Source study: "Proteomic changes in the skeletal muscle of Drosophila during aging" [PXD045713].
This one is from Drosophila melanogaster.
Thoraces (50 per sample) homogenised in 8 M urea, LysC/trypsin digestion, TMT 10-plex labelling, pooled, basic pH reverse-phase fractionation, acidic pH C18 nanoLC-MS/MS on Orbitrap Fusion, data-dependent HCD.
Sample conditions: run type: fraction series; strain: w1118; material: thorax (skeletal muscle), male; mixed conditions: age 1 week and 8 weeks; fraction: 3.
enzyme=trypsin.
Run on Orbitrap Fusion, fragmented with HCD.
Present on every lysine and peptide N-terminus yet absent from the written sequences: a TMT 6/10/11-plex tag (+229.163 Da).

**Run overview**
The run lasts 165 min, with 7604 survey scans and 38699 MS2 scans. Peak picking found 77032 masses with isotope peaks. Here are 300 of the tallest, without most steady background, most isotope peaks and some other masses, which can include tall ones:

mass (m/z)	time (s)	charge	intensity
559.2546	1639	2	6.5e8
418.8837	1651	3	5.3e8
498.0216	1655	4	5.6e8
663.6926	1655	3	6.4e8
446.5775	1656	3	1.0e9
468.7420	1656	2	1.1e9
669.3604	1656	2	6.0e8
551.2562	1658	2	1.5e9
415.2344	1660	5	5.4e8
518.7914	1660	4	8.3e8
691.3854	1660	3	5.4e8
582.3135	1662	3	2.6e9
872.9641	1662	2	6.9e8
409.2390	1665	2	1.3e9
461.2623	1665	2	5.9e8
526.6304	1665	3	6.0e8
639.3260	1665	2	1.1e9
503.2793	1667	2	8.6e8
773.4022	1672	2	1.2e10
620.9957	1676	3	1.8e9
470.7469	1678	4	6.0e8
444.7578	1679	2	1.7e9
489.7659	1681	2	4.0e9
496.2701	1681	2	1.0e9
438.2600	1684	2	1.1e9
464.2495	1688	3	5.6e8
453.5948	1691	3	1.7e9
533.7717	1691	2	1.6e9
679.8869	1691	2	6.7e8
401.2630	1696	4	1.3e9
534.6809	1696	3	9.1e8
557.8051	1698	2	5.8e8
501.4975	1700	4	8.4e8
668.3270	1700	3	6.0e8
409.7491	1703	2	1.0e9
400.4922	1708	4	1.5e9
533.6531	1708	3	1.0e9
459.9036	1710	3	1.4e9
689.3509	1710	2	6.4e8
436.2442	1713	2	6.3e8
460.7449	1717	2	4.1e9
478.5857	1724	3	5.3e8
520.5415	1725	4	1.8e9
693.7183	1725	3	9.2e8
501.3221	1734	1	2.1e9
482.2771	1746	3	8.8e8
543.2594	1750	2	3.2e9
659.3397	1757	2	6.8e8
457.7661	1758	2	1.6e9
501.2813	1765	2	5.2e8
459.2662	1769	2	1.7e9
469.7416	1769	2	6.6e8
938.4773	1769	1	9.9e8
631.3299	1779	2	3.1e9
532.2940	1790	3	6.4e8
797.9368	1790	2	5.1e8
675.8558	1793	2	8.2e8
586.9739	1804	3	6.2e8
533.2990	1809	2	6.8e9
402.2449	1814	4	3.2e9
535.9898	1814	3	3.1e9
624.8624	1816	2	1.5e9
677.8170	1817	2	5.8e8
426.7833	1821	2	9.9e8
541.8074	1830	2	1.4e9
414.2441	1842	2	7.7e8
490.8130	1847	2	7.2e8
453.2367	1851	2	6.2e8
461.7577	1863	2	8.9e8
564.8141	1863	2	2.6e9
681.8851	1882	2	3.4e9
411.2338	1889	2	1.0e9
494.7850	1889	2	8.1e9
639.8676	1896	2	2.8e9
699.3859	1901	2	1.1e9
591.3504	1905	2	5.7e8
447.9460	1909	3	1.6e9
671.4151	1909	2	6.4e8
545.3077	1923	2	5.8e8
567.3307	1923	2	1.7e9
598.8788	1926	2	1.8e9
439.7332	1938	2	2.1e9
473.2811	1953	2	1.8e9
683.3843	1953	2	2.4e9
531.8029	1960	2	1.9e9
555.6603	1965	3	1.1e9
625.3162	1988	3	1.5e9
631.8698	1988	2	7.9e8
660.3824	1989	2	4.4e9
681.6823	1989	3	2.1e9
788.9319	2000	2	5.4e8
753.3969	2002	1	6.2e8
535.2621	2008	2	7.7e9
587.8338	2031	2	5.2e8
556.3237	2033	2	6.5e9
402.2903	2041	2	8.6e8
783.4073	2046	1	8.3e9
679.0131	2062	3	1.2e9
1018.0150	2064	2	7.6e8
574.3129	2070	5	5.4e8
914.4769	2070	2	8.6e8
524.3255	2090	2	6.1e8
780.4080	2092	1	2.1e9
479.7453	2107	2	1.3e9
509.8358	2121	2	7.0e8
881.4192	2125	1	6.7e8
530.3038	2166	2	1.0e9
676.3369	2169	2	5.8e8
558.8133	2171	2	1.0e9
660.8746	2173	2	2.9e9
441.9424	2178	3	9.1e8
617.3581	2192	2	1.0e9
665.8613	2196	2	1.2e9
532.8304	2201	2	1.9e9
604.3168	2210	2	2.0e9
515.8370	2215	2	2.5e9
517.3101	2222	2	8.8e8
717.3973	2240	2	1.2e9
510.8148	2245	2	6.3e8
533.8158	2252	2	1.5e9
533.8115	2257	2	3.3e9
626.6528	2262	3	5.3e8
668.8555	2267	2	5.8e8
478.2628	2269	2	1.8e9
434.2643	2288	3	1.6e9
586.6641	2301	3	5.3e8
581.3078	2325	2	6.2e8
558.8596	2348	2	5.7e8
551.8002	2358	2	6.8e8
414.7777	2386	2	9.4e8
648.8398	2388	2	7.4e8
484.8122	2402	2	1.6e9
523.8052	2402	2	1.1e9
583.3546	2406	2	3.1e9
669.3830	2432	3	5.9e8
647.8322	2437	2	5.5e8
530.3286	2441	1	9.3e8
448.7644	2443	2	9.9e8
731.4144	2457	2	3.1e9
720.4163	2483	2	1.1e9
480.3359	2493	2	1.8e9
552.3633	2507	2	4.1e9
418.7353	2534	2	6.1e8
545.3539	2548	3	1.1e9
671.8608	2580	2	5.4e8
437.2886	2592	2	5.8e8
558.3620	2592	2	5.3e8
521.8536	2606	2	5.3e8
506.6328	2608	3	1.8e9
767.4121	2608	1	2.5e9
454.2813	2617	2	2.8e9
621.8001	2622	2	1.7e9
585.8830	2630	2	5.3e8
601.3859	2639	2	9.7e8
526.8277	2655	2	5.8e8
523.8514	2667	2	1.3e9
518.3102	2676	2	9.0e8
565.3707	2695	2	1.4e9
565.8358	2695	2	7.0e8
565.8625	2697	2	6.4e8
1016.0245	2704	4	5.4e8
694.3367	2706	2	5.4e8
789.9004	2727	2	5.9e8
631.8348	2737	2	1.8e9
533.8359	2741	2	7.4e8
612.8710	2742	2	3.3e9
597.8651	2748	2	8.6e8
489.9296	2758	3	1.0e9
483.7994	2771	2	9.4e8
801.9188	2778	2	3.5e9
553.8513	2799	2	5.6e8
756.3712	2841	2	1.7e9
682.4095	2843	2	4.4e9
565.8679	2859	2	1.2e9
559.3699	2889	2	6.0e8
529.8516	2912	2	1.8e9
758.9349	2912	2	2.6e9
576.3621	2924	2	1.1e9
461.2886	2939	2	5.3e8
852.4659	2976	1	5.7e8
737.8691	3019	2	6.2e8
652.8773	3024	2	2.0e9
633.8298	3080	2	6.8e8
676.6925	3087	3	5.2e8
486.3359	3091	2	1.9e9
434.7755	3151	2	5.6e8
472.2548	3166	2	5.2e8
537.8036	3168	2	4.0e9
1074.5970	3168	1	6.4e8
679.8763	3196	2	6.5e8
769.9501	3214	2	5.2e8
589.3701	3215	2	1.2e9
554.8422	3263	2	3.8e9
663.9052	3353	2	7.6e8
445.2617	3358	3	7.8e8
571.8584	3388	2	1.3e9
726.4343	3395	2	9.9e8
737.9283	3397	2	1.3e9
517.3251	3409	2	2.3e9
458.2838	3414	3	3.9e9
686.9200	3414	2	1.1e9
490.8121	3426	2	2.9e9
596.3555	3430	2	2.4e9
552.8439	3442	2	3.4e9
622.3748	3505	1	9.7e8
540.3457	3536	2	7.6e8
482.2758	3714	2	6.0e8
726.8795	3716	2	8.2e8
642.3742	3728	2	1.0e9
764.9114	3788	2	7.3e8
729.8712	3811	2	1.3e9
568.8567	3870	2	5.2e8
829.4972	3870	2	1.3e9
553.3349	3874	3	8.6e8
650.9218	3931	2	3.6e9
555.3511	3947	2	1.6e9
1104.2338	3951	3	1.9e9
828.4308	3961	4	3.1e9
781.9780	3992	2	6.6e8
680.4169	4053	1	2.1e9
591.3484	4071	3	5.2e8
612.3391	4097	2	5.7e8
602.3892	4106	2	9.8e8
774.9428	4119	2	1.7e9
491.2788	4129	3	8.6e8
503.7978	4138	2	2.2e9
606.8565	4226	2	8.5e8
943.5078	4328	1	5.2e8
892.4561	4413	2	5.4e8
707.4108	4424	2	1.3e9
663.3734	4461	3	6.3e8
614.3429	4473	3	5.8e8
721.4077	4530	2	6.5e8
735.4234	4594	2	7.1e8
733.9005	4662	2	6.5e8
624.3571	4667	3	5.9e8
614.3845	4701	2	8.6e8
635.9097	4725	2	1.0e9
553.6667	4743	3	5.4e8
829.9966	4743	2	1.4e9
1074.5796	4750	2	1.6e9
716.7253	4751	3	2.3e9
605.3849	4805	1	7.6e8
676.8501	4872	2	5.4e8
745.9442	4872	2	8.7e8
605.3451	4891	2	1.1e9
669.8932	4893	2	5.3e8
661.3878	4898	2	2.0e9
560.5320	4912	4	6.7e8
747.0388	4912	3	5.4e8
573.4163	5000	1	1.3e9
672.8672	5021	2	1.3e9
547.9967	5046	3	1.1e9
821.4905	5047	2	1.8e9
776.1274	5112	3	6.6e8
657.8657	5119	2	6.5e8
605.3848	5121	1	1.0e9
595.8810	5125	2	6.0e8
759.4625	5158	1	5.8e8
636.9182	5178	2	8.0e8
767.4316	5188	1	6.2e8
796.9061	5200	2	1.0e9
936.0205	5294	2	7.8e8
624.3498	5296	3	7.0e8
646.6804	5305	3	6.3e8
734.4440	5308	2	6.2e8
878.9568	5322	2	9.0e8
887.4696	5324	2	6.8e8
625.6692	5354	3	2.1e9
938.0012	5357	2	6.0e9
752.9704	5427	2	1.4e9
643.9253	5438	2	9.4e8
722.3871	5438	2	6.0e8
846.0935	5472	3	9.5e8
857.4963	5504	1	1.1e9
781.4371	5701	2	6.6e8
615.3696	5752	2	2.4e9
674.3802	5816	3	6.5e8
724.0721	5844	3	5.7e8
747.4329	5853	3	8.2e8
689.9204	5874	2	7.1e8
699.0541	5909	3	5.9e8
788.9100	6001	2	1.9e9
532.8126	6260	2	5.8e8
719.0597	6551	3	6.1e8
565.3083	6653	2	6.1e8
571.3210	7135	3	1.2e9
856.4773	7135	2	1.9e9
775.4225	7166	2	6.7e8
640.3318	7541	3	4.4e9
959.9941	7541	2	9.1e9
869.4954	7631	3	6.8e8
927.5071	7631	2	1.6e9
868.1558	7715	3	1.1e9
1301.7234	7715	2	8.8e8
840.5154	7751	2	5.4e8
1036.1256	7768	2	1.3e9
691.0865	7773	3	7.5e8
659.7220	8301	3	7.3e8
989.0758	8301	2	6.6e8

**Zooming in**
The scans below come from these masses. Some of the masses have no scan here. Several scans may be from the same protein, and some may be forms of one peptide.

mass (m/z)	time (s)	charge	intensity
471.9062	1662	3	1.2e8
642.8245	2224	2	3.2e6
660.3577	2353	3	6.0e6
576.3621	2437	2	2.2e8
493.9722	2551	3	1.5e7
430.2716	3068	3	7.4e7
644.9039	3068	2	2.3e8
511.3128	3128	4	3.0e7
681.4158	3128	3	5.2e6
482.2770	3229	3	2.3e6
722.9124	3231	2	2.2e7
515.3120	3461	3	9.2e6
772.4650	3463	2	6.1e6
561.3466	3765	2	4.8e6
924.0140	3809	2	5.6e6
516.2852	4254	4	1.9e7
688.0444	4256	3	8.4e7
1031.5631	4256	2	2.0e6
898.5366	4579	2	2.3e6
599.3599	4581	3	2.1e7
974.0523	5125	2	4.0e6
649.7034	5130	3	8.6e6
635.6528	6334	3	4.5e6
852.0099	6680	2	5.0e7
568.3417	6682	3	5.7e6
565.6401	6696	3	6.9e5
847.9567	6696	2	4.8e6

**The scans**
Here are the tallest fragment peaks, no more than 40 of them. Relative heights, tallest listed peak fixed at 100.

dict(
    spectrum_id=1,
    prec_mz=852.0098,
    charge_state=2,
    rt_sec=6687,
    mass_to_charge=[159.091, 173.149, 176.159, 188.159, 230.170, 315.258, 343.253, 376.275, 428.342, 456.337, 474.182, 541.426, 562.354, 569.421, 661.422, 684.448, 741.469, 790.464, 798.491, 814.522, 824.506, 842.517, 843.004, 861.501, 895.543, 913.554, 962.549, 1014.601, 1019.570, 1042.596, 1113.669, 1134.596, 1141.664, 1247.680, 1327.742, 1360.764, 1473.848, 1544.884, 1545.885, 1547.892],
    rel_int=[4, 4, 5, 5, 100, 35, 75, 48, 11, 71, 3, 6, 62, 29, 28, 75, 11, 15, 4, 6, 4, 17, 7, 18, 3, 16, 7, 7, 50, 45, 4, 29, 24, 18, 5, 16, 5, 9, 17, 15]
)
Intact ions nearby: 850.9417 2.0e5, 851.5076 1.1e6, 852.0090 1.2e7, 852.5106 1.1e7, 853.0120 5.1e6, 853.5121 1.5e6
Putative peptide: LLIDGTAEVWK (0.99)
From: Sugar phosphate phosphatase (CG11474, Q86NX6)
Peak identities: 230.170 intact tag; 343.253 b(1); 684.448 b(4); 456.337 b(2); 562.354 y(2); 1019.570 y(7); 376.275 y(1); 1042.596 b(8); 315.258 a(1); 1134.596 y(8); 569.421 b(3); 661.422 y(3); 1141.664 b(9); 861.501 y(5); 1247.680 y(9); 842.517 b(6); 1360.764 y(10); 913.554 b(7); 790.464 y(4); 428.342 a(2); 741.469 b(5); 843.004 p-H2O++; 962.549 y(6); 1014.601 a(8); 814.522 a(6); 541.426 a(3); 1327.742 b(10); 159.091 imm W; 1113.669 a(9); 824.506 b(6)-H2O; 895.543 b(7)-H2O

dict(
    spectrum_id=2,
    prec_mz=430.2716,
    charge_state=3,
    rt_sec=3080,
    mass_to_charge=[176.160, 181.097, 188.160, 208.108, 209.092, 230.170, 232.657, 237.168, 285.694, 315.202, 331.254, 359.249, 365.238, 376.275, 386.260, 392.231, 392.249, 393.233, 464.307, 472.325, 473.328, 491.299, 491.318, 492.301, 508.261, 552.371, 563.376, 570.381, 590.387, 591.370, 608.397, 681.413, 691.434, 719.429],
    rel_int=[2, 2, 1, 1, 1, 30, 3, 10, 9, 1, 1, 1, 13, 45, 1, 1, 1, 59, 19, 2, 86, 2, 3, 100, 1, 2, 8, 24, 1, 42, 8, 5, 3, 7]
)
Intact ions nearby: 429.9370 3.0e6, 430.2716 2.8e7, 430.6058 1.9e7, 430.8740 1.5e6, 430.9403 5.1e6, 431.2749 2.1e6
Putative peptide: YVVQPPK (0.98)
From: 1,4-alpha-glucan branching enzyme (AGBE-RA, U3NIM6)
Peak identities: 492.301 b(2); 473.328 y(2); 393.233 b(1); 376.275 y(1); 591.370 b(3); 230.170 intact tag; 570.381 y(3); 464.307 a(2); 365.238 a(1); 237.168 y(2)++; 285.694 y(3)++; 563.376 a(3); 719.429 b(4); 681.413 y(4)-NH3; 691.434 a(4); 552.371 y(3)-H2O; 359.249 y(1)-NH3

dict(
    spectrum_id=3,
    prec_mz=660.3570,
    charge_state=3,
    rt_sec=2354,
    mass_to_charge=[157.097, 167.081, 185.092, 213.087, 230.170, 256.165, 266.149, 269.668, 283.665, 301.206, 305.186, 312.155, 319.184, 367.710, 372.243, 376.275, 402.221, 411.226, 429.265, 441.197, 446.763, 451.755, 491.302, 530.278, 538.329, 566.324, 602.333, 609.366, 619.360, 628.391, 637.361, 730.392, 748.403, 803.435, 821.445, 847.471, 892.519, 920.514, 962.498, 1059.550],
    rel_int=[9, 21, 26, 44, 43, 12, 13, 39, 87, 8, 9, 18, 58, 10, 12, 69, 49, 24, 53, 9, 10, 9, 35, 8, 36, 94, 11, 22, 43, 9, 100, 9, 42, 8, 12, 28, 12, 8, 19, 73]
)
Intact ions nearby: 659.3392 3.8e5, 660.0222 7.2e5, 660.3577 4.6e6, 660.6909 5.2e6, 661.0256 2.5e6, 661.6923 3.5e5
Putative peptide: AAGHAPSVPDVEQDK (0.99)
From: Decaprenyl diphosphate synthase subunit 2, isoform A (Pdss2, Q9VP87)
Peak identities: 637.361 b(5); 566.324 b(4); 283.665 b(4)++; 1059.550 y(7); 376.275 y(1); 319.184 b(5)++; 429.265 b(3); 402.221 b(7)-H2O++; 213.087 PD internal; 230.170 intact tag; 619.360 y(3); 748.403 y(4); 538.329 a(4); 491.302 y(2); 847.471 y(5); 185.092 PS internal; 411.226 b(7)++; 609.366 a(5); 167.081 PS-H2O internal; 962.498 y(6); 312.155 VPD internal; 821.445 b(7); 372.243 b(2); 892.519 a(8); 602.333 y(3)-NH3; 367.710 b(6)++; 730.392 y(4)-H2O; 157.097 PS-CO internal; 441.197 PDVE internal; 451.755 b(8)-H2O++; 920.514 b(8); 803.435 b(7)-H2O; 301.206 b(1); 530.278 y(7)++

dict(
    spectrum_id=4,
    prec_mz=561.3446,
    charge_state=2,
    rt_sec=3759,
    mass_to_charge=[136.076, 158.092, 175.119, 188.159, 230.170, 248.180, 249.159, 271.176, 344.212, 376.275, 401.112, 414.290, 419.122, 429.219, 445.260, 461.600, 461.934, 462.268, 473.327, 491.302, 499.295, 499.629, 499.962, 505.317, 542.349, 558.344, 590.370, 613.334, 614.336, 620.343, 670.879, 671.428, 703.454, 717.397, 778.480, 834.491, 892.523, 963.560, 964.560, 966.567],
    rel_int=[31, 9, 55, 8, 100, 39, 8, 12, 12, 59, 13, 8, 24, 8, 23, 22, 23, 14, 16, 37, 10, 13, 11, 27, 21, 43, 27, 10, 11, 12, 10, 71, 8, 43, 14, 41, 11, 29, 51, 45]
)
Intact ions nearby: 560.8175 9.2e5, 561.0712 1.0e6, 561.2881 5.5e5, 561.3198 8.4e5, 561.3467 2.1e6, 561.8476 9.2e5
Putative peptide: NTILYIR (0.55); NTILYLR (0.40)
Leucine and isoleucine cannot be told apart here.
From: Probable ubiquitin carboxyl-terminal hydrolase FAF (faf, P55824)
Peak identities under the best match: 230.170 intact tag; 671.428 b(4); 175.119 y(1); 558.344 b(3); 834.491 b(5); 136.076 imm Y; 445.260 b(2); 778.480 y(6); 344.212 b(1); 271.176 y(2)-NH3; 158.092 y(1)-NH3

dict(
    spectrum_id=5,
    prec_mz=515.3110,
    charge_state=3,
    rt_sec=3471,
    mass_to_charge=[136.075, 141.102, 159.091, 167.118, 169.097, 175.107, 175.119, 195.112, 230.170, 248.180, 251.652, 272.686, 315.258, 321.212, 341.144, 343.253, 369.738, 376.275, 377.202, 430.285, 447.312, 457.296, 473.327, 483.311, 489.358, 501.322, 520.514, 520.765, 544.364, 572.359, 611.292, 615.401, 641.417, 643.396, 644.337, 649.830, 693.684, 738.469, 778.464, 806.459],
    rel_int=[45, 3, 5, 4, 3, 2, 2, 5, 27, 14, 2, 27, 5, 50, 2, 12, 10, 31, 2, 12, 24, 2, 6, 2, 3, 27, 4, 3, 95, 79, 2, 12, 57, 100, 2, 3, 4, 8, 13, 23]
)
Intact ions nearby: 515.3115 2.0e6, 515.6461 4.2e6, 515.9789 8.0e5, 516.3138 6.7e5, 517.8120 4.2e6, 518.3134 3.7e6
Putative peptide: LSAAAYPPPAK (0.99)
From: Tyrosine--tRNA ligase (TyrRS, Q9VV60)
Peak identities: 643.396 b(5); 544.364 y(3); 572.359 b(4); 641.417 y(4); 321.212 y(4)++; 136.075 imm Y; 376.275 y(1); 272.686 y(3)++; 230.170 intact tag; 501.322 b(3); 447.312 y(2); 806.459 b(6); 778.464 a(6); 615.401 a(5); 343.253 b(1); 430.285 b(2); 369.738 y(5)++; 738.469 y(5); 473.327 a(3); 315.258 a(1); 195.112 PP internal; 167.118 PP-CO internal; 141.102 PA-CO internal; 169.097 PA internal; 483.311 b(3)-H2O

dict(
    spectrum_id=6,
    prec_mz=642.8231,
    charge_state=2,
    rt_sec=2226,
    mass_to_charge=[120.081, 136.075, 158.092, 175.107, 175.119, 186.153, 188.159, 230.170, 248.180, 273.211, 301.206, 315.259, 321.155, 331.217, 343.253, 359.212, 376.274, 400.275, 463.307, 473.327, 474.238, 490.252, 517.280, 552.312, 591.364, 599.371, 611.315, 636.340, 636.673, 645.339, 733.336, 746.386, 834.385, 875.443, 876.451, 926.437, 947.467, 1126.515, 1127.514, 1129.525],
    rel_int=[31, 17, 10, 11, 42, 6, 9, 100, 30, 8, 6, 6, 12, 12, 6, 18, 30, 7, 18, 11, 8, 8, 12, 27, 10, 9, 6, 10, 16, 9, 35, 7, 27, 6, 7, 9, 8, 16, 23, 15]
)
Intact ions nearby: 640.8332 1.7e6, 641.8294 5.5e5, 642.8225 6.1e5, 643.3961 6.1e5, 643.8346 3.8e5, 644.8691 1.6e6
Putative peptide: EMQDTIYR (0.99)
From: Nucleolar complex protein 1 (Noc1, Q9VTE6)
Peak identities: 230.170 intact tag; 175.119 y(1); 733.336 b(4); 552.312 y(4); 834.385 b(5); 359.212 b(1); 136.075 imm Y; 331.217 a(1); 321.155 y(2)-NH3; 158.092 y(1)-NH3; 926.437 y(7); 490.252 b(2); 947.467 b(6)

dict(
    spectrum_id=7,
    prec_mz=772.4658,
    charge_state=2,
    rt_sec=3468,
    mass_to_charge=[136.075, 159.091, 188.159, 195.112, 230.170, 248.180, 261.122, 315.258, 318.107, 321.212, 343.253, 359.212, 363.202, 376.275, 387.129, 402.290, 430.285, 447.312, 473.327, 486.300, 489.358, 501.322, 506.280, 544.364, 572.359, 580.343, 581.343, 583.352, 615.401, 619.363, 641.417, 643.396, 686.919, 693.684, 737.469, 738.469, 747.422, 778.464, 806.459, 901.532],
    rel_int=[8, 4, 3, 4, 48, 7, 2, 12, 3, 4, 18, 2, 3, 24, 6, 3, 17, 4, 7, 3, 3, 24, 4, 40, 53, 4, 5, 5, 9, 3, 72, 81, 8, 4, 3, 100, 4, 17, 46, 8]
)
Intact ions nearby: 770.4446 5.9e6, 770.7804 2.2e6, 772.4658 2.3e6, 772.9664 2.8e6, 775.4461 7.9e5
The same neutral mass as scan 5, in a different charge state and at about the same time. Recurring here: that scan's b(4), b(5), b(6), y(1), y(2), y(3), y(4) and y(5).
Putative peptide: LSAAAYPPPAK (0.99)
From: Tyrosine--tRNA ligase (TyrRS, Q9VV60)
Peak identities: 738.469 y(5); 643.396 b(5); 641.417 y(4); 572.359 b(4); 230.170 intact tag; 806.459 b(6); 544.364 y(3); 501.322 b(3); 376.275 y(1); 343.253 b(1); 778.464 a(6); 430.285 b(2); 315.258 a(1); 615.401 a(5); 901.532 y(6); 136.075 imm Y; 473.327 a(3); 447.312 y(2); 195.112 PP internal; 363.202 PPPA internal; 402.290 a(2); 261.122 YP internal

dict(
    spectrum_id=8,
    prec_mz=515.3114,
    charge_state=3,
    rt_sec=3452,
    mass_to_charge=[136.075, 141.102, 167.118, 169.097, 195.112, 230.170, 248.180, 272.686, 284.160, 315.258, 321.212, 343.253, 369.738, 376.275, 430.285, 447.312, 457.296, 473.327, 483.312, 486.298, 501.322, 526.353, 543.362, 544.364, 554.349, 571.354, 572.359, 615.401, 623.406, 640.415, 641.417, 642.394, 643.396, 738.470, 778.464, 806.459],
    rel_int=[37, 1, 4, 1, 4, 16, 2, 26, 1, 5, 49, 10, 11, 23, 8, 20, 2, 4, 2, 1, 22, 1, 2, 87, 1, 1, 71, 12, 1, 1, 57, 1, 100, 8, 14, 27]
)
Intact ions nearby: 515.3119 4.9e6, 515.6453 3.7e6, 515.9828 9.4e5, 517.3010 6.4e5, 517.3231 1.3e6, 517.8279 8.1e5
Same precursor as scan 5 and at about the same time. Shared peaks include scan 5's y(1), y(2), y(3), y(3)++, y(4), y(4)++, y(5) and y(5)++.
Putative peptide: LSAAAYPPPAK (0.99)
From: Tyrosine--tRNA ligase (TyrRS, Q9VV60)
Peak identities: 643.396 b(5); 544.364 y(3); 572.359 b(4); 641.417 y(4); 321.212 y(4)++; 136.075 imm Y; 806.459 b(6); 272.686 y(3)++; 376.275 y(1); 501.322 b(3); 447.312 y(2); 230.170 intact tag; 778.464 a(6); 615.401 a(5); 369.738 y(5)++; 343.253 b(1); 738.470 y(5); 430.285 b(2); 315.258 a(1); 473.327 a(3); 195.112 PP internal; 167.118 PP-CO internal; 483.312 b(3)-H2O; 141.102 PA-CO internal; 526.353 y(3)-H2O; 623.406 y(4)-H2O; 169.097 PA internal; 554.349 b(4)-H2O

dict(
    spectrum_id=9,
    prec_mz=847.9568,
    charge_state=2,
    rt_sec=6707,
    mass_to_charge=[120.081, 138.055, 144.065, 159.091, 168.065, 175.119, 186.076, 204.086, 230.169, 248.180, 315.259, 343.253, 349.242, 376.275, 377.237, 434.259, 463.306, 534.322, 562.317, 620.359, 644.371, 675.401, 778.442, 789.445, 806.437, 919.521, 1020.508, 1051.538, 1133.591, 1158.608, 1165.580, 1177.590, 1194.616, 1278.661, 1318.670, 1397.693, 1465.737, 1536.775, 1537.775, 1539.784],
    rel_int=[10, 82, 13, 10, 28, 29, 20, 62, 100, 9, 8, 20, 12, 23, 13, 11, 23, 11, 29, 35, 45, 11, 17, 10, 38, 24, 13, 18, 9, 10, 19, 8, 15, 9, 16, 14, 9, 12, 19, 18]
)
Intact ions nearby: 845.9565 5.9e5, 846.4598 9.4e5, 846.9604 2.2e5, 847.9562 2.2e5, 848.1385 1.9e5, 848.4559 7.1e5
Putative peptide: FGQLGGFDNLLER (0.99)
From: Probable ubiquitin carboxyl-terminal hydrolase FAF (faf, P55824)
Peak identities: 230.169 intact tag; 644.371 y(5); 562.317 b(3); 175.119 y(1); 1165.580 b(9); 1051.538 b(8); 1318.670 y(12); 377.237 b(1); 1020.508 y(9); 349.242 a(1); 434.259 b(2); 675.401 b(4); 534.322 a(3); 120.081 imm F; 789.445 b(6); 1133.591 y(10); 1278.661 b(10)

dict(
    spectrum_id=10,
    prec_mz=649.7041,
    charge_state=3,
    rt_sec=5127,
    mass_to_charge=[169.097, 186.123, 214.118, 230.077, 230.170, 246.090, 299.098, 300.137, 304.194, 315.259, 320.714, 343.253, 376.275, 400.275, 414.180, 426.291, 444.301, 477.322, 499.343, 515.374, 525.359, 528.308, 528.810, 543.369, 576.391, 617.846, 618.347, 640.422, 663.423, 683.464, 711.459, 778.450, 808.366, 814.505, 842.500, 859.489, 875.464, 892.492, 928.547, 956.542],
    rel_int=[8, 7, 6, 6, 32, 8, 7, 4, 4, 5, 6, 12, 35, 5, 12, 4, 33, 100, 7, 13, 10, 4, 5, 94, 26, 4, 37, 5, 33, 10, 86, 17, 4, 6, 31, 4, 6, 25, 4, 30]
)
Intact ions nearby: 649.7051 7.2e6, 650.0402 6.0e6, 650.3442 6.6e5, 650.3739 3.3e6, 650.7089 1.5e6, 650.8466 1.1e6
Putative peptide: LTVPAMNVNDSVTK (0.99)
From: Adenosylhomocysteinase-like 1 (AhcyL1, Q9VZX9)
Peak identities: 477.322 y(2); 543.369 b(3); 711.459 b(5); 376.275 y(1); 444.301 b(2); 663.423 y(4); 230.170 intact tag; 842.500 b(6); 956.542 b(7); 576.391 y(3); 892.492 y(6); 778.450 y(5); 515.374 a(3); 414.180 PAMN internal; 343.253 b(1); 525.359 b(3)-H2O; 683.464 a(5); 246.090 MN internal; 169.097 PA internal; 186.123 NV-CO internal; 230.077 ND internal; 875.464 y(6)-NH3; 214.118 NV internal; 814.505 a(6); 315.259 a(1); 640.422 b(4); 426.291 b(2)-H2O; 928.547 a(7); 300.137 PAM internal

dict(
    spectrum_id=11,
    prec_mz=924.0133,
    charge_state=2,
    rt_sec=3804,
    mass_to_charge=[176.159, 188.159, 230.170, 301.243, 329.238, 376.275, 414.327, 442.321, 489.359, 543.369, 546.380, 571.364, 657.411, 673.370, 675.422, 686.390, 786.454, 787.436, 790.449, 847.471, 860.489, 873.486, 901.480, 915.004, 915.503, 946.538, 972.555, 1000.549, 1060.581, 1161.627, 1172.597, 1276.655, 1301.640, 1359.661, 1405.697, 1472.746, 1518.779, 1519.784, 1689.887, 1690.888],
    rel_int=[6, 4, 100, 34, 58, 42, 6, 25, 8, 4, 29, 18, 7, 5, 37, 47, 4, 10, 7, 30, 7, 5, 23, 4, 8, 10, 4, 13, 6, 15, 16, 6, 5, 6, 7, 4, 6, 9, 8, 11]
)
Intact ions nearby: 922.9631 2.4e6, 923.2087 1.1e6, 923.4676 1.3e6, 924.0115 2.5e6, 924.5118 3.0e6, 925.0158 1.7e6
Putative peptide: VIEDTNVGDEGLK (0.99)
From: Probable ubiquitin carboxyl-terminal hydrolase FAF (faf, P55824)
Peak identities: 230.170 intact tag; 329.238 b(1); 686.390 b(4); 376.275 y(1); 675.422 y(4); 301.243 a(1); 847.471 y(6); 546.380 y(3); 442.321 b(2); 901.480 b(6); 571.364 b(3); 1172.597 b(9); 1161.627 y(9); 1000.549 b(7); 787.436 b(5); 946.538 y(7); 1519.784 y(12) isotope; 489.359 y(2); 915.503 p-NH3++; 657.411 y(4)-H2O; 790.449 y(5); 1405.697 y(11); 1060.581 y(8); 1518.779 y(12); 1276.655 y(10); 414.327 a(2); 873.486 a(6); 1301.640 b(10); 972.555 a(7); 543.369 a(3); 915.004 p-H2O++

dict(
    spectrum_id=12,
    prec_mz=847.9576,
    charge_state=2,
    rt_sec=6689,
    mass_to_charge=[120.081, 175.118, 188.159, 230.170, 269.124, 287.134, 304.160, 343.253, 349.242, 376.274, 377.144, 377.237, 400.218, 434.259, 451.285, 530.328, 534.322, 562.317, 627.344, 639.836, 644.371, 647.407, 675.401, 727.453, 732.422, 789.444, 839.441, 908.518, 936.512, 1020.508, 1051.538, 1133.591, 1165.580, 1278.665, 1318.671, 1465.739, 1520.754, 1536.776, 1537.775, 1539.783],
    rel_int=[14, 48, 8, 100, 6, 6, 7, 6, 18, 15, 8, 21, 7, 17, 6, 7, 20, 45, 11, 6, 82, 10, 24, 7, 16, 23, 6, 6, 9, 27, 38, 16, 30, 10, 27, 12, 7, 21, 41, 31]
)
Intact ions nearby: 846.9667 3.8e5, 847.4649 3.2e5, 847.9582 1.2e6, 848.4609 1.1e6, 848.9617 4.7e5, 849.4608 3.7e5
The same precursor as scan 9 and at about the same time. Shared peaks include scan 9's b(8), b(9), b(10), y(1), y(5), y(9), y(10) and y(12).
Putative peptide: FGQLGGFDNLLER (0.99)
From: Probable ubiquitin carboxyl-terminal hydrolase FAF (faf, P55824)
Peak identities: 230.170 intact tag; 644.371 y(5); 175.118 y(1); 562.317 b(3); 1051.538 b(8); 1165.580 b(9); 1318.671 y(12); 1020.508 y(9); 675.401 b(4); 789.444 b(6); 377.237 b(1); 534.322 a(3); 349.242 a(1); 434.259 b(2); 732.422 b(5); 1133.591 y(10); 120.081 imm F; 627.344 y(5)-NH3; 647.407 a(4); 1278.665 b(10); 936.512 b(7); 377.144 FDN internal; 530.328 y(4); 304.160 y(2); 400.218 y(3)-NH3; 839.441 p-NH3++; 908.518 a(7); 287.134 y(2)-NH3

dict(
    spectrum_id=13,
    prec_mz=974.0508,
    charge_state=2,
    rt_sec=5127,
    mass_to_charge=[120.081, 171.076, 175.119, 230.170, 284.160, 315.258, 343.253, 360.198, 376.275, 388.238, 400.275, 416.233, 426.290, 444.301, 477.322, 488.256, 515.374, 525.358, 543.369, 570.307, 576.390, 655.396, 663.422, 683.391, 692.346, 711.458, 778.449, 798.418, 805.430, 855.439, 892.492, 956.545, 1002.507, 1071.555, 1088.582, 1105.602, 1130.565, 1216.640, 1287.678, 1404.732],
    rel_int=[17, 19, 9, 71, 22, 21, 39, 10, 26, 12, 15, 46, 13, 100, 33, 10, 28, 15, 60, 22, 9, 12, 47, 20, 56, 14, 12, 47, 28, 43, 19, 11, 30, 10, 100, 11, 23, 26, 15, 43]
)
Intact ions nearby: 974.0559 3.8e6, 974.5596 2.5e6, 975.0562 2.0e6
The same neutral mass as scan 10, at another charge and at about the same time. Recurring here: scan 10's b(5), b(7), y(1), y(2), y(3), y(4), y(5) and y(6).
Putative peptide: LTVPAMNVNDSVTK (0.99)
From: Adenosylhomocysteinase-like 1 (AhcyL1, Q9VZX9)
Peak identities: 1088.582 y(8)-NH3; 444.301 b(2); 230.170 intact tag; 543.369 b(3); 663.422 y(4); 1404.732 y(11); 343.253 b(1); 477.322 y(2); 515.374 a(3); 376.275 y(1); 315.258 a(1); 892.492 y(6); 525.358 b(3)-H2O; 711.458 b(5); 426.290 b(2)-H2O; 778.449 y(5); 1105.602 y(8); 956.545 b(7); 576.390 y(3)

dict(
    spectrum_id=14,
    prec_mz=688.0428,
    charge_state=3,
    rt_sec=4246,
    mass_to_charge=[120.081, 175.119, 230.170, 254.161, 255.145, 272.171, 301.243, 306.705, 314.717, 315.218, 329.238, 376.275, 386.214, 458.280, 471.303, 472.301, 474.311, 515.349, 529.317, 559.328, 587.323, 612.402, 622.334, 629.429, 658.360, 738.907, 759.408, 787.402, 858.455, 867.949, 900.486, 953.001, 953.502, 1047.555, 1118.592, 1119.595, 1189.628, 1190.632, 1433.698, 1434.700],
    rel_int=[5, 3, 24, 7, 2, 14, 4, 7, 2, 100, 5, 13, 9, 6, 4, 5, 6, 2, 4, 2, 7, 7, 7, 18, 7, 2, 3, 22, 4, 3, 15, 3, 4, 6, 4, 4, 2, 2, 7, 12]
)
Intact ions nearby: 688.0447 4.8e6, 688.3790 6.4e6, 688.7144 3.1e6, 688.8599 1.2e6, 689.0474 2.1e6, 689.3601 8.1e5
Putative peptide: VEEAELFAAEDPRK (0.99)
From: Phosphotransferase (Hex-A, Q9W330)
Peak identities: 315.218 y(3)++; 230.170 intact tag; 787.402 b(5); 629.429 y(3); 900.486 b(6); 376.275 y(1); 1434.700 b(11) isotope; 306.705 y(3)-NH3++; 612.402 y(3)-NH3; 254.161 PR internal; 587.323 b(3); 658.360 b(4); 1433.698 b(11); 1047.555 b(7); 458.280 b(2); 329.238 b(1); 120.081 imm F; 301.243 a(1); 1119.595 b(8) isotope; 1118.592 b(8); 759.408 a(5); 559.328 a(3); 1190.632 b(9) isotope; 515.349 y(2)-NH3; 1189.628 b(9)

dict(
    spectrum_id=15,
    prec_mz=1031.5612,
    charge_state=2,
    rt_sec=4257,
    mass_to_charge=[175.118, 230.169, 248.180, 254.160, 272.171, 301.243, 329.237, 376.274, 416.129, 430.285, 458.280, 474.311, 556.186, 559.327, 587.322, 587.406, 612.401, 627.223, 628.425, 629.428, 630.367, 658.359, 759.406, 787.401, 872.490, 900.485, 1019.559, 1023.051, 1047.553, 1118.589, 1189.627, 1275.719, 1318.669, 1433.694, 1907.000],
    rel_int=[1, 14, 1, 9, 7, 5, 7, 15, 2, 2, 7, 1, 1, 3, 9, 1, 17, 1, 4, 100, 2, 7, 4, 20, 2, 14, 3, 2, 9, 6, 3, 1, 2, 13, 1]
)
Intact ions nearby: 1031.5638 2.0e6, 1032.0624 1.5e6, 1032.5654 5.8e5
Same neutral mass as scan 14, at another charge and at about the same time. Recurring here: that scan's b(5), b(6), b(7), b(8), b(9), b(11), y(1) and y(3).
Putative peptide: VEEAELFAAEDPRK (0.99)
From: Phosphotransferase (Hex-A, Q9W330)
Peak identities: 629.428 y(3); 787.401 b(5); 612.401 y(3)-NH3; 376.274 y(1); 900.485 b(6); 230.169 intact tag; 1433.694 b(11); 1047.553 b(7); 587.322 b(3); 254.160 PR internal; 658.359 b(4); 329.237 b(1); 458.280 b(2); 1118.589 b(8); 301.243 a(1); 759.406 a(5); 559.327 a(3); 1189.627 b(9); 1019.559 a(7); 872.490 a(6); 1318.669 b(10); 1023.051 p-NH3++; 430.285 a(2); 630.367 a(4); 1275.719 y(9)

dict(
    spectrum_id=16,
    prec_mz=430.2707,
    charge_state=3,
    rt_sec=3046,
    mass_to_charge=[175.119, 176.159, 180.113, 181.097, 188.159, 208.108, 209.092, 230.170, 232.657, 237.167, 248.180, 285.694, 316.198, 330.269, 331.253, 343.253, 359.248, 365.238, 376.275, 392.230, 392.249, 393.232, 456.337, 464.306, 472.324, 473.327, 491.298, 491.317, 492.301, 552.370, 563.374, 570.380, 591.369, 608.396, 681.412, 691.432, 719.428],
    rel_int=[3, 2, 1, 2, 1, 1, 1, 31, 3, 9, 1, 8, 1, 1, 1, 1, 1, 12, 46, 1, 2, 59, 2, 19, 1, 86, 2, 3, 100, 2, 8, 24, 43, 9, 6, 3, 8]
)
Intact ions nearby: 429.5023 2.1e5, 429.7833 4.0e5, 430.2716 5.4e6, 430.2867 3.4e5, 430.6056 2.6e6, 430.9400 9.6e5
Same precursor as scan 2. Recurring here: that scan's b(2), b(3), b(4), y(1), y(2), y(2)++, y(3) and y(3)++.
Putative peptide: YVVQPPK (0.99)
From: 1,4-alpha-glucan branching enzyme (AGBE-RA, U3NIM6)
Peak identities: 492.301 b(2); 473.327 y(2); 393.232 b(1); 376.275 y(1); 591.369 b(3); 230.170 intact tag; 570.380 y(3); 464.306 a(2); 365.238 a(1); 237.167 y(2)++; 285.694 y(3)++; 563.374 a(3); 719.428 b(4); 681.412 y(4)-NH3; 691.432 a(4); 552.370 y(3)-H2O; 359.248 y(1)-NH3

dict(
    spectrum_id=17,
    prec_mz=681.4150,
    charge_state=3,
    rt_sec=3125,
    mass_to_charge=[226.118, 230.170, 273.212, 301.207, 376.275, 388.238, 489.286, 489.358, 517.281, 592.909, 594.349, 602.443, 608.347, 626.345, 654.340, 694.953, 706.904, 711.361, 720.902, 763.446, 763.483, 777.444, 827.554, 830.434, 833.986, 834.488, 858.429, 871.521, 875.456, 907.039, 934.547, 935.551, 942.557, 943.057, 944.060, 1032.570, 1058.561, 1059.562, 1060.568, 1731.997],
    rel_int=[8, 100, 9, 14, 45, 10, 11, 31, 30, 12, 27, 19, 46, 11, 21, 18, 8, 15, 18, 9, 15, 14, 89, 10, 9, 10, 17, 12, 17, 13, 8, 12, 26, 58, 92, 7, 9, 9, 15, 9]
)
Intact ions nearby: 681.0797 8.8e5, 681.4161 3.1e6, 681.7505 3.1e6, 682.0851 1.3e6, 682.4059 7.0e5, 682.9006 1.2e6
Putative peptide: ASEHGFKPQIIK (0.99)
From: Beta-ureidopropionase (pyd3, Q6NP10)
Peak identities: 230.170 intact tag; 827.554 y(5); 608.347 b(7)++; 376.275 y(1); 489.358 y(2); 517.281 b(3); 654.340 b(4); 602.443 y(3); 720.902 b(9)++; 694.953 y(8)++; 858.429 b(6); 711.361 b(5); 763.483 y(9)++; 777.444 b(10)++; 301.207 b(1); 592.909 y(6)++; 871.521 y(11)++; 626.345 a(4); 489.286 a(3); 830.434 a(6); 834.488 b(11)++ isotope; 388.238 b(2); 273.212 a(1); 833.986 b(11)++; 226.118 PQ internal

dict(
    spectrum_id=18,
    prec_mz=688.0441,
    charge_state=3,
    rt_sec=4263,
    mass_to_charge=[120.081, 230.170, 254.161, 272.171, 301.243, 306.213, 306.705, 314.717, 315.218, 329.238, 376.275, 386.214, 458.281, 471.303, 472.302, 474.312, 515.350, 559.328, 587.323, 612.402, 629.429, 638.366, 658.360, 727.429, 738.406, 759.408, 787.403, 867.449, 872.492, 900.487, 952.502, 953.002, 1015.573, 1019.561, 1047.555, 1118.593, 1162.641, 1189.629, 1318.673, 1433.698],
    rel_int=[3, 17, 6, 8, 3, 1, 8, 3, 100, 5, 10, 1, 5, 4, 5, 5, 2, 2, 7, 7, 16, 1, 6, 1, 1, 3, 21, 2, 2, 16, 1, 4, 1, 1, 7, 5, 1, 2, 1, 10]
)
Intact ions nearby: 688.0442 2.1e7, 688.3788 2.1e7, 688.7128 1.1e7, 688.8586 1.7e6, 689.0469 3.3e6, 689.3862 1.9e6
Same neutral mass as scan 15, at another charge and at about the same time. The peaks in common include scan 15's b(6), b(7), b(8), b(9), b(10), b(11), y(1) and y(3).
Putative peptide: VEEAELFAAEDPRK (0.99)
From: Phosphotransferase (Hex-A, Q9W330)
Peak identities: 315.218 y(3)++; 787.403 b(5); 230.170 intact tag; 629.429 y(3); 900.487 b(6); 1433.698 b(11); 376.275 y(1); 306.705 y(3)-NH3++; 1047.555 b(7); 612.402 y(3)-NH3; 587.323 b(3); 658.360 b(4); 254.161 PR internal; 1118.593 b(8); 329.238 b(1); 458.281 b(2); 120.081 imm F; 301.243 a(1); 759.408 a(5); 1189.629 b(9); 867.449 y(13)++; 872.492 a(6); 515.350 y(2)-NH3; 559.328 a(3); 1318.673 b(10); 1162.641 y(8); 1019.561 a(7); 1015.573 y(7); 727.429 y(4)-NH3; 738.406 y(11)++; 638.366 y(9)++

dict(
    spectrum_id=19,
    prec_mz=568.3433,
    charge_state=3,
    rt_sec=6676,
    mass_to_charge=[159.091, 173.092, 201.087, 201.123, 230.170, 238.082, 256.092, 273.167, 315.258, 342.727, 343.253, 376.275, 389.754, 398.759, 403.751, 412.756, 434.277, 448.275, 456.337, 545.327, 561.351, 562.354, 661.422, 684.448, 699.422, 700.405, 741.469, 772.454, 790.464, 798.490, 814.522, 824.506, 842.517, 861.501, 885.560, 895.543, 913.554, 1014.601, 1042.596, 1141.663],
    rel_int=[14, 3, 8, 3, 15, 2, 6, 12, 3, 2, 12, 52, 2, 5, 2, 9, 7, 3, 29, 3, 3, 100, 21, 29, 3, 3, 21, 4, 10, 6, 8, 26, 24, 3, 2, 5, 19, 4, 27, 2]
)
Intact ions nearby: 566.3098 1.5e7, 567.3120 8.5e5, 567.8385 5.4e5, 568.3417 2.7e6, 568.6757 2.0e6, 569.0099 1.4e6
The same neutral mass as scan 1, in a different charge state and at about the same time. Recurring here: that scan's b(7), b(8), b(9), y(1), y(2), y(3), y(4) and y(5).
Putative peptide: LLIDGTAEVWK (0.99)
From: Sugar phosphate phosphatase (CG11474, Q86NX6)
Peak identities: 562.354 y(2); 376.275 y(1); 684.448 b(4); 456.337 b(2); 1042.596 b(8); 824.506 b(6)-H2O; 842.517 b(6); 661.422 y(3); 741.469 b(5); 913.554 b(7); 230.170 intact tag; 159.091 imm W; 273.167 y(2)-NH3++; 343.253 b(1); 790.464 y(4); 814.522 a(6); 201.087 AE internal; 895.543 b(7)-H2O; 1014.601 a(8); 772.454 y(4)-H2O; 315.258 a(1); 861.501 y(5); 173.092 TA internal; 545.327 y(2)-NH3; 885.560 a(7); 1141.663 b(9)

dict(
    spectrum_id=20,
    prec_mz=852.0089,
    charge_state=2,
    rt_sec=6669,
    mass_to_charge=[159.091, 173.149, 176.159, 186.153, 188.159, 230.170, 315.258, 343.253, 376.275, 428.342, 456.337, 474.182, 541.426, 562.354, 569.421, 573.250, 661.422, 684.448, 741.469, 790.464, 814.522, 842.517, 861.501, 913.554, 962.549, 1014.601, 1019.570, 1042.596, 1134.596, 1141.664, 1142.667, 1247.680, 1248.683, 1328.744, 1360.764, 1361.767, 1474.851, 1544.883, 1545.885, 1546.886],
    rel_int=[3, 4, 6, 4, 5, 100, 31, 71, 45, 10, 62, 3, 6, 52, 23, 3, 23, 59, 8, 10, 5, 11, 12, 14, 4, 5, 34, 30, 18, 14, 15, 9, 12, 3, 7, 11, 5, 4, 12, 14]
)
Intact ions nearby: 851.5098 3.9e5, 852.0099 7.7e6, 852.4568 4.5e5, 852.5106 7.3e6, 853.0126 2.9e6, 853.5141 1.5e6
The same precursor as scan 1 and at about the same time. The peaks in common include that scan's y(3), y(4), y(5), y(6), y(7), y(8), y(9) and y(10).
Putative peptide: LLIDGTAEVWK (0.99)
From: Sugar phosphate phosphatase (CG11474, Q86NX6)
Peak identities: 230.170 intact tag; 343.253 b(1); 456.337 b(2); 684.448 b(4); 562.354 y(2); 376.275 y(1); 1019.570 y(7); 315.258 a(1); 1042.596 b(8); 661.422 y(3); 569.421 b(3); 1134.596 y(8); 1142.667 b(9) isotope; 1141.664 b(9); 913.554 b(7); 861.501 y(5); 1248.683 y(9) isotope; 842.517 b(6); 790.464 y(4); 428.342 a(2); 1247.680 y(9); 741.469 b(5); 1360.764 y(10); 541.426 a(3); 1014.601 a(8); 814.522 a(6); 962.549 y(6); 159.091 imm W

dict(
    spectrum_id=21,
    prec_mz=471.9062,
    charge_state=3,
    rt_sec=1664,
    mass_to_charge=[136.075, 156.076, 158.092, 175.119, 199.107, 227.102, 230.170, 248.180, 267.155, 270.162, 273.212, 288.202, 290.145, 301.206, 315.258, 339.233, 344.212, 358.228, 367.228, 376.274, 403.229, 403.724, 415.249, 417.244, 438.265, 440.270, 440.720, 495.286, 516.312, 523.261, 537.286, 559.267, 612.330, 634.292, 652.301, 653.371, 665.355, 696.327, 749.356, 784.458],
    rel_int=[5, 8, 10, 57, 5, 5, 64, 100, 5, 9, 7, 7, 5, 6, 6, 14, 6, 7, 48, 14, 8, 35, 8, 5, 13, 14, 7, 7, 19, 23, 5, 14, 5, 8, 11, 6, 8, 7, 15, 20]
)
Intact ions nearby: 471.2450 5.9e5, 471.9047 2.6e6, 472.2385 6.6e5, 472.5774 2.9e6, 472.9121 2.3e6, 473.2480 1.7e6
Putative peptide: HPSNPEGYAGR (0.99)
From: 1,4-alpha-glucan branching enzyme (AGBE-RA, U3NIM6)
Peak identities: 230.170 intact tag; 175.119 y(1); 367.228 b(1); 523.261 y(5); 749.356 y(7); 339.233 a(1); 652.301 y(6); 158.092 y(1)-NH3; 665.355 b(4); 634.292 y(6)-H2O; 267.155 b(3)-H2O++; 136.075 imm Y

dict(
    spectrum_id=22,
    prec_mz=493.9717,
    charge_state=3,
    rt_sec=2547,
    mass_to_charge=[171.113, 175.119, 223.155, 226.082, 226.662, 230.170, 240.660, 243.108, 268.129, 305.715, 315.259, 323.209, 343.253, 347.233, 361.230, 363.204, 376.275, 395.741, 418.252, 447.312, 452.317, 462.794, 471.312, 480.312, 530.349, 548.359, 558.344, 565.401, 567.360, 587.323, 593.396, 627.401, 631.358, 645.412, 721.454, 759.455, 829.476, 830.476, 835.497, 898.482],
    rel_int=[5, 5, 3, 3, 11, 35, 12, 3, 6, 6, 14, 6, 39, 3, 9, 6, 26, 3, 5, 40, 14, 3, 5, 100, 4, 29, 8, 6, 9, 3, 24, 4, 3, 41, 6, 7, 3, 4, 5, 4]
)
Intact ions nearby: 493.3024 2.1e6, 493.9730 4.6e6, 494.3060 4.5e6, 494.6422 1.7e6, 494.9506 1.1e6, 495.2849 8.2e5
Putative peptide: IHIQNPTAK (0.99)
From: Gamma-glutamylcyclotransferase (Dmel\CG32196, Q8IQT0)
Peak identities: 480.312 b(2); 645.412 y(4); 447.312 y(2); 343.253 b(1); 230.170 intact tag; 548.359 y(3); 376.275 y(1); 593.396 b(3); 315.259 a(1); 452.317 a(2); 240.660 b(2)++; 361.230 b(4)++; 759.455 y(5); 565.401 a(3); 721.454 b(4); 323.209 y(4)++; 835.497 b(5); 418.252 b(5)++; 627.401 y(4)-H2O; 530.349 y(3)-H2O; 243.108 QN internal

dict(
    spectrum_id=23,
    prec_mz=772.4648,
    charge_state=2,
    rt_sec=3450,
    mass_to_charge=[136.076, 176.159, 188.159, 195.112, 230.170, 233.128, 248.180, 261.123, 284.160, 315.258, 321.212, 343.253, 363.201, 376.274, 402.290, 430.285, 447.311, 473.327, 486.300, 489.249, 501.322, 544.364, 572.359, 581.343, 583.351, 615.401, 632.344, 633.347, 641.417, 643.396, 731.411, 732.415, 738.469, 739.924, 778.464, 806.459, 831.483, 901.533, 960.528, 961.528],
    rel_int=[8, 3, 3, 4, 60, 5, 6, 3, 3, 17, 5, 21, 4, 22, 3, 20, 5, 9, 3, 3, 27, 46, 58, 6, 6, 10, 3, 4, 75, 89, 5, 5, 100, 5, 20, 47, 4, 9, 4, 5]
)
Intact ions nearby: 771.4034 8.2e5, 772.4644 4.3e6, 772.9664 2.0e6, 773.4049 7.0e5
The same precursor as scan 7 and at about the same time. The peaks in common include that scan's b(5), b(6), y(1), y(2), y(3), y(4), y(5) and y(6).
Putative peptide: LSAAAYPPPAK (0.99)
From: Tyrosine--tRNA ligase (TyrRS, Q9VV60)
Peak identities: 738.469 y(5); 643.396 b(5); 641.417 y(4); 230.170 intact tag; 572.359 b(4); 806.459 b(6); 544.364 y(3); 501.322 b(3); 376.274 y(1); 343.253 b(1); 778.464 a(6); 430.285 b(2); 315.258 a(1); 615.401 a(5); 901.533 y(6); 473.327 a(3); 136.076 imm Y; 233.128 YP-CO internal; 447.311 y(2); 195.112 PP internal; 363.201 PPPA internal; 261.123 YP internal; 402.290 a(2)

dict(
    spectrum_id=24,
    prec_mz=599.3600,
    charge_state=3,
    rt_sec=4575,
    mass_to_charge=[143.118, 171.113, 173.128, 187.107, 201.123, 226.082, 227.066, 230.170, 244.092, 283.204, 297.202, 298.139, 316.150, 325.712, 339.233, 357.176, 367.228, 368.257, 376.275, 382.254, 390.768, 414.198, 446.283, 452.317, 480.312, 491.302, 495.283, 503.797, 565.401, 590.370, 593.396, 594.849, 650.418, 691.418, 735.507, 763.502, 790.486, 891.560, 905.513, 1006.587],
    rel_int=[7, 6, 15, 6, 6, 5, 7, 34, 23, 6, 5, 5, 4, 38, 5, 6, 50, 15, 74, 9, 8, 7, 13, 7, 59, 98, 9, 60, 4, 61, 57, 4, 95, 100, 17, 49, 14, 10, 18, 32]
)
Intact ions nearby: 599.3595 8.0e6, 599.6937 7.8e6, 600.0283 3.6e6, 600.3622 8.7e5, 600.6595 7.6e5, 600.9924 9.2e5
Putative peptide: HLLGLQDVTVDK (0.99)
From: Uncharacterized protein, isoform C (Dmel\CG9784, M9PHS8)
Peak identities: 691.418 y(4); 491.302 y(2); 650.418 b(4); 376.275 y(1); 590.370 y(3); 503.797 b(7)++; 480.312 b(2); 593.396 b(3); 367.228 b(1); 763.502 b(5); 325.712 b(4)++; 230.170 intact tag; 1006.587 b(7); 244.092 QD internal; 905.513 y(6); 735.507 a(5); 173.128 VT-CO internal; 790.486 y(5); 446.283 b(6)++; 891.560 b(6); 495.283 b(7)-NH3++; 382.254 b(5)++; 414.198 GLQD internal; 143.118 LG-CO internal; 452.317 a(2); 171.113 LG internal; 357.176 LQD internal; 201.123 VT internal; 339.233 a(1); 297.202 b(3)++; 298.139 DVT-H2O internal; 565.401 a(3); 594.849 b(9)-H2O++; 316.150 DVT internal

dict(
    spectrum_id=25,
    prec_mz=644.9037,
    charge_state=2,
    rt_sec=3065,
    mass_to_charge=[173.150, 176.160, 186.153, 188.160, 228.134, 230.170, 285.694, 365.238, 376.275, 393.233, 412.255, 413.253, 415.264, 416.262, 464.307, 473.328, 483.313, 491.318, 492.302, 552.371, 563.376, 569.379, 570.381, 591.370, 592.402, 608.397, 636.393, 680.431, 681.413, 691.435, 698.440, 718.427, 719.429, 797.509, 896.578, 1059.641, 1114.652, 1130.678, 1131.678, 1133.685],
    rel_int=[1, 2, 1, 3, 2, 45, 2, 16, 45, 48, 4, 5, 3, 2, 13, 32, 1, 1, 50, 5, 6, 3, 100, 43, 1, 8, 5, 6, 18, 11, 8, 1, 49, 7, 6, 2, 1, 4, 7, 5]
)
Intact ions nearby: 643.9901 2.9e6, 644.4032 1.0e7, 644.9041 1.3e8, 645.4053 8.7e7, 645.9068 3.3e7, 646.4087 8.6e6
Same neutral mass as scan 2, in a different charge state and at about the same time. The peaks in common include scan 2's b(1), b(2), b(3), b(4), y(1), y(2) and y(3).
Putative peptide: YVVQPPK (0.99)
From: 1,4-alpha-glucan branching enzyme (AGBE-RA, U3NIM6)
Peak identities: 570.381 y(3); 492.302 b(2); 719.429 b(4); 393.233 b(1); 230.170 intact tag; 376.275 y(1); 591.370 b(3); 473.328 y(2); 681.413 y(4)-NH3; 365.238 a(1); 464.307 a(2); 691.435 a(4); 698.440 y(4); 797.509 y(5); 680.431 y(4)-H2O; 563.376 a(3); 896.578 y(6); 636.393 p-NH3++; 552.371 y(3)-H2O; 228.134 VQ internal

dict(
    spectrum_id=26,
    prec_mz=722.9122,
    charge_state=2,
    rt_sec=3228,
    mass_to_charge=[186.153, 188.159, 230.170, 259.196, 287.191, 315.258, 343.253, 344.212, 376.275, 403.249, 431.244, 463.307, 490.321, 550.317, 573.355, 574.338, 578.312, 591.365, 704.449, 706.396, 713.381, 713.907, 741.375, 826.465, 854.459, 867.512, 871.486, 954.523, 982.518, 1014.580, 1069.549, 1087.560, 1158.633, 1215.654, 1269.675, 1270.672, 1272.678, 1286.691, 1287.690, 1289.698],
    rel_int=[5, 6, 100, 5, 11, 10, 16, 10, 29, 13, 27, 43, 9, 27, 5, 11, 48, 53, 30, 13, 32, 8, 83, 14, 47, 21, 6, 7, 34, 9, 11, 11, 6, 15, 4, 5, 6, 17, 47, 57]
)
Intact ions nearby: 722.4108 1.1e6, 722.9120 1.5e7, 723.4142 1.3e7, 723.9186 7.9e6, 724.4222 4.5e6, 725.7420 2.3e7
Putative peptide: GGSFYIQSK (0.99)
From: Mitochondrial import inner membrane translocase subunit Tim16 (blp, Q9VF08)
Peak identities: 230.170 intact tag; 741.375 b(5); 591.365 y(3); 578.312 b(4); 854.459 b(6); 463.307 y(2); 982.518 b(7); 713.381 a(5); 704.449 y(4); 376.275 y(1); 431.244 b(3); 550.317 a(4); 867.512 y(5); 826.465 a(6); 403.249 a(3); 287.191 b(1); 1069.549 b(8); 574.338 y(3)-NH3; 344.212 b(2); 1014.580 y(6); 713.907 p-H2O++; 954.523 a(7); 1158.633 y(8); 573.355 y(3)-H2O; 259.196 a(1)

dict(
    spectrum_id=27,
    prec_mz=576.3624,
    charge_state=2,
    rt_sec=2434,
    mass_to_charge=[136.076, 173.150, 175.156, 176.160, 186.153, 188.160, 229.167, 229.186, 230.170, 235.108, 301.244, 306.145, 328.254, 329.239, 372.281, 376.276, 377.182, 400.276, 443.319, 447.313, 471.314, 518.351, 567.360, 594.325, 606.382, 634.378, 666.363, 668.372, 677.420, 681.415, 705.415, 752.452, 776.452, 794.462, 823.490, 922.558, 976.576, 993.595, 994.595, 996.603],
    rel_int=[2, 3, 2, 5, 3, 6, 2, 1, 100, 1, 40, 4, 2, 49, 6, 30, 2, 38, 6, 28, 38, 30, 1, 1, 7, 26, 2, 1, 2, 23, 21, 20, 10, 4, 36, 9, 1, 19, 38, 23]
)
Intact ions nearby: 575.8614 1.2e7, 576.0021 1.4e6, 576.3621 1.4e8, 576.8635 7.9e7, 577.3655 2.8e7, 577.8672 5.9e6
Putative peptide: VAAYAAK (0.99)
From: Probable elongation factor 1-beta (eEF1beta, O96827)
Peak identities: 230.170 intact tag; 329.239 b(1); 301.244 a(1); 471.314 b(3); 400.276 b(2); 823.490 y(6); 376.276 y(1); 518.351 y(3); 447.313 y(2); 634.378 b(4); 681.415 y(4); 705.415 b(5); 752.452 y(5); 776.452 b(6); 606.382 a(4); 372.281 a(2); 443.319 a(3); 306.145 AAY internal; 377.182 AAYA internal; 136.076 imm Y; 677.420 a(5); 567.360 p-H2O++; 235.108 AY internal

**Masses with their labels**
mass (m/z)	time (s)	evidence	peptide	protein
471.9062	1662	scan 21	HPSNPEGYAGR	AGBE-RA
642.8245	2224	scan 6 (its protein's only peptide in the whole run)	EMQDTIYR	Noc1 (rests on one peptide)
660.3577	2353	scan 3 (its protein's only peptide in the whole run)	AAGHAPSVPDVEQDK	Pdss2 (rests on one peptide)
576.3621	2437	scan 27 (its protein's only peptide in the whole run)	VAAYAAK	eEF1beta (rests on one peptide)
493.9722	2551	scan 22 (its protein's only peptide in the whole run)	IHIQNPTAK	Gamma-glutamylcyclotransferase (Q8IQT0) (rests on one peptide)
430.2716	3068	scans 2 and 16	YVVQPPK	AGBE-RA
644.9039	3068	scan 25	YVVQPPK	AGBE-RA
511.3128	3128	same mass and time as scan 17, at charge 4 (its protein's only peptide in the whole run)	ASEHGFKPQIIK	pyd3 (rests on one peptide)
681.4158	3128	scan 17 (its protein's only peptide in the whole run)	ASEHGFKPQIIK	pyd3 (rests on one peptide)
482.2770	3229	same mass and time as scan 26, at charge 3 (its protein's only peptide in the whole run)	GGSFYIQSK	blp (rests on one peptide)
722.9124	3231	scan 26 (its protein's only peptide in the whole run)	GGSFYIQSK	blp (rests on one peptide)
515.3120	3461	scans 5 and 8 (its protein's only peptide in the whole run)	LSAAAYPPPAK	TyrRS (rests on one peptide)
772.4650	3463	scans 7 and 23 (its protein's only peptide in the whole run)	LSAAAYPPPAK	TyrRS (rests on one peptide)
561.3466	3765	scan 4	NTILYIR (I or L uncertain)	faf
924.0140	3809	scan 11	VIEDTNVGDEGLK	faf
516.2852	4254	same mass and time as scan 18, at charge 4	VEEAELFAAEDPRK	Hex-A
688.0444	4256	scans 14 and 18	VEEAELFAAEDPRK	Hex-A
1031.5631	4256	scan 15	VEEAELFAAEDPRK	Hex-A
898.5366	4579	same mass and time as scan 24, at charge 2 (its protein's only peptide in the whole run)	HLLGLQDVTVDK	Uncharacterized protein, isoform C (M9PHS8) (rests on one peptide)
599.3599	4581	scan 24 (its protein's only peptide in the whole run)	HLLGLQDVTVDK	Uncharacterized protein, isoform C (M9PHS8) (rests on one peptide)
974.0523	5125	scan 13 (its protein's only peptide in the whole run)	LTVPAMNVNDSVTK	AhcyL1 (rests on one peptide)
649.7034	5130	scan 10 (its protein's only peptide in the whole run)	LTVPAMNVNDSVTK	AhcyL1 (rests on one peptide)
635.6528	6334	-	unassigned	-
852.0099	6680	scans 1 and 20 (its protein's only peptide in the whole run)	LLIDGTAEVWK	Sugar phosphate phosphatase (Q86NX6) (rests on one peptide)
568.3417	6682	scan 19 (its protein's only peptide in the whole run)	LLIDGTAEVWK	Sugar phosphate phosphatase (Q86NX6) (rests on one peptide)
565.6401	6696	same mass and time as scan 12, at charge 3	FGQLGGFDNLLER	faf
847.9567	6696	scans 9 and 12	FGQLGGFDNLLER	faf

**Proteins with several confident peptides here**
- Scans 2, 16, 21 and 25: 2 peptides of 1,4-alpha-glucan branching enzyme (AGBE-RA, U3NIM6). These scans cover residues 181-187 and 693-703 of its 724 residues.
- Scans 4, 9, 11 and 12: 3 peptides of Probable ubiquitin carboxyl-terminal hydrolase FAF (faf, P55824). These scans cover residues 273-285, 979-985 and 2380-2392 of its 2778 residues.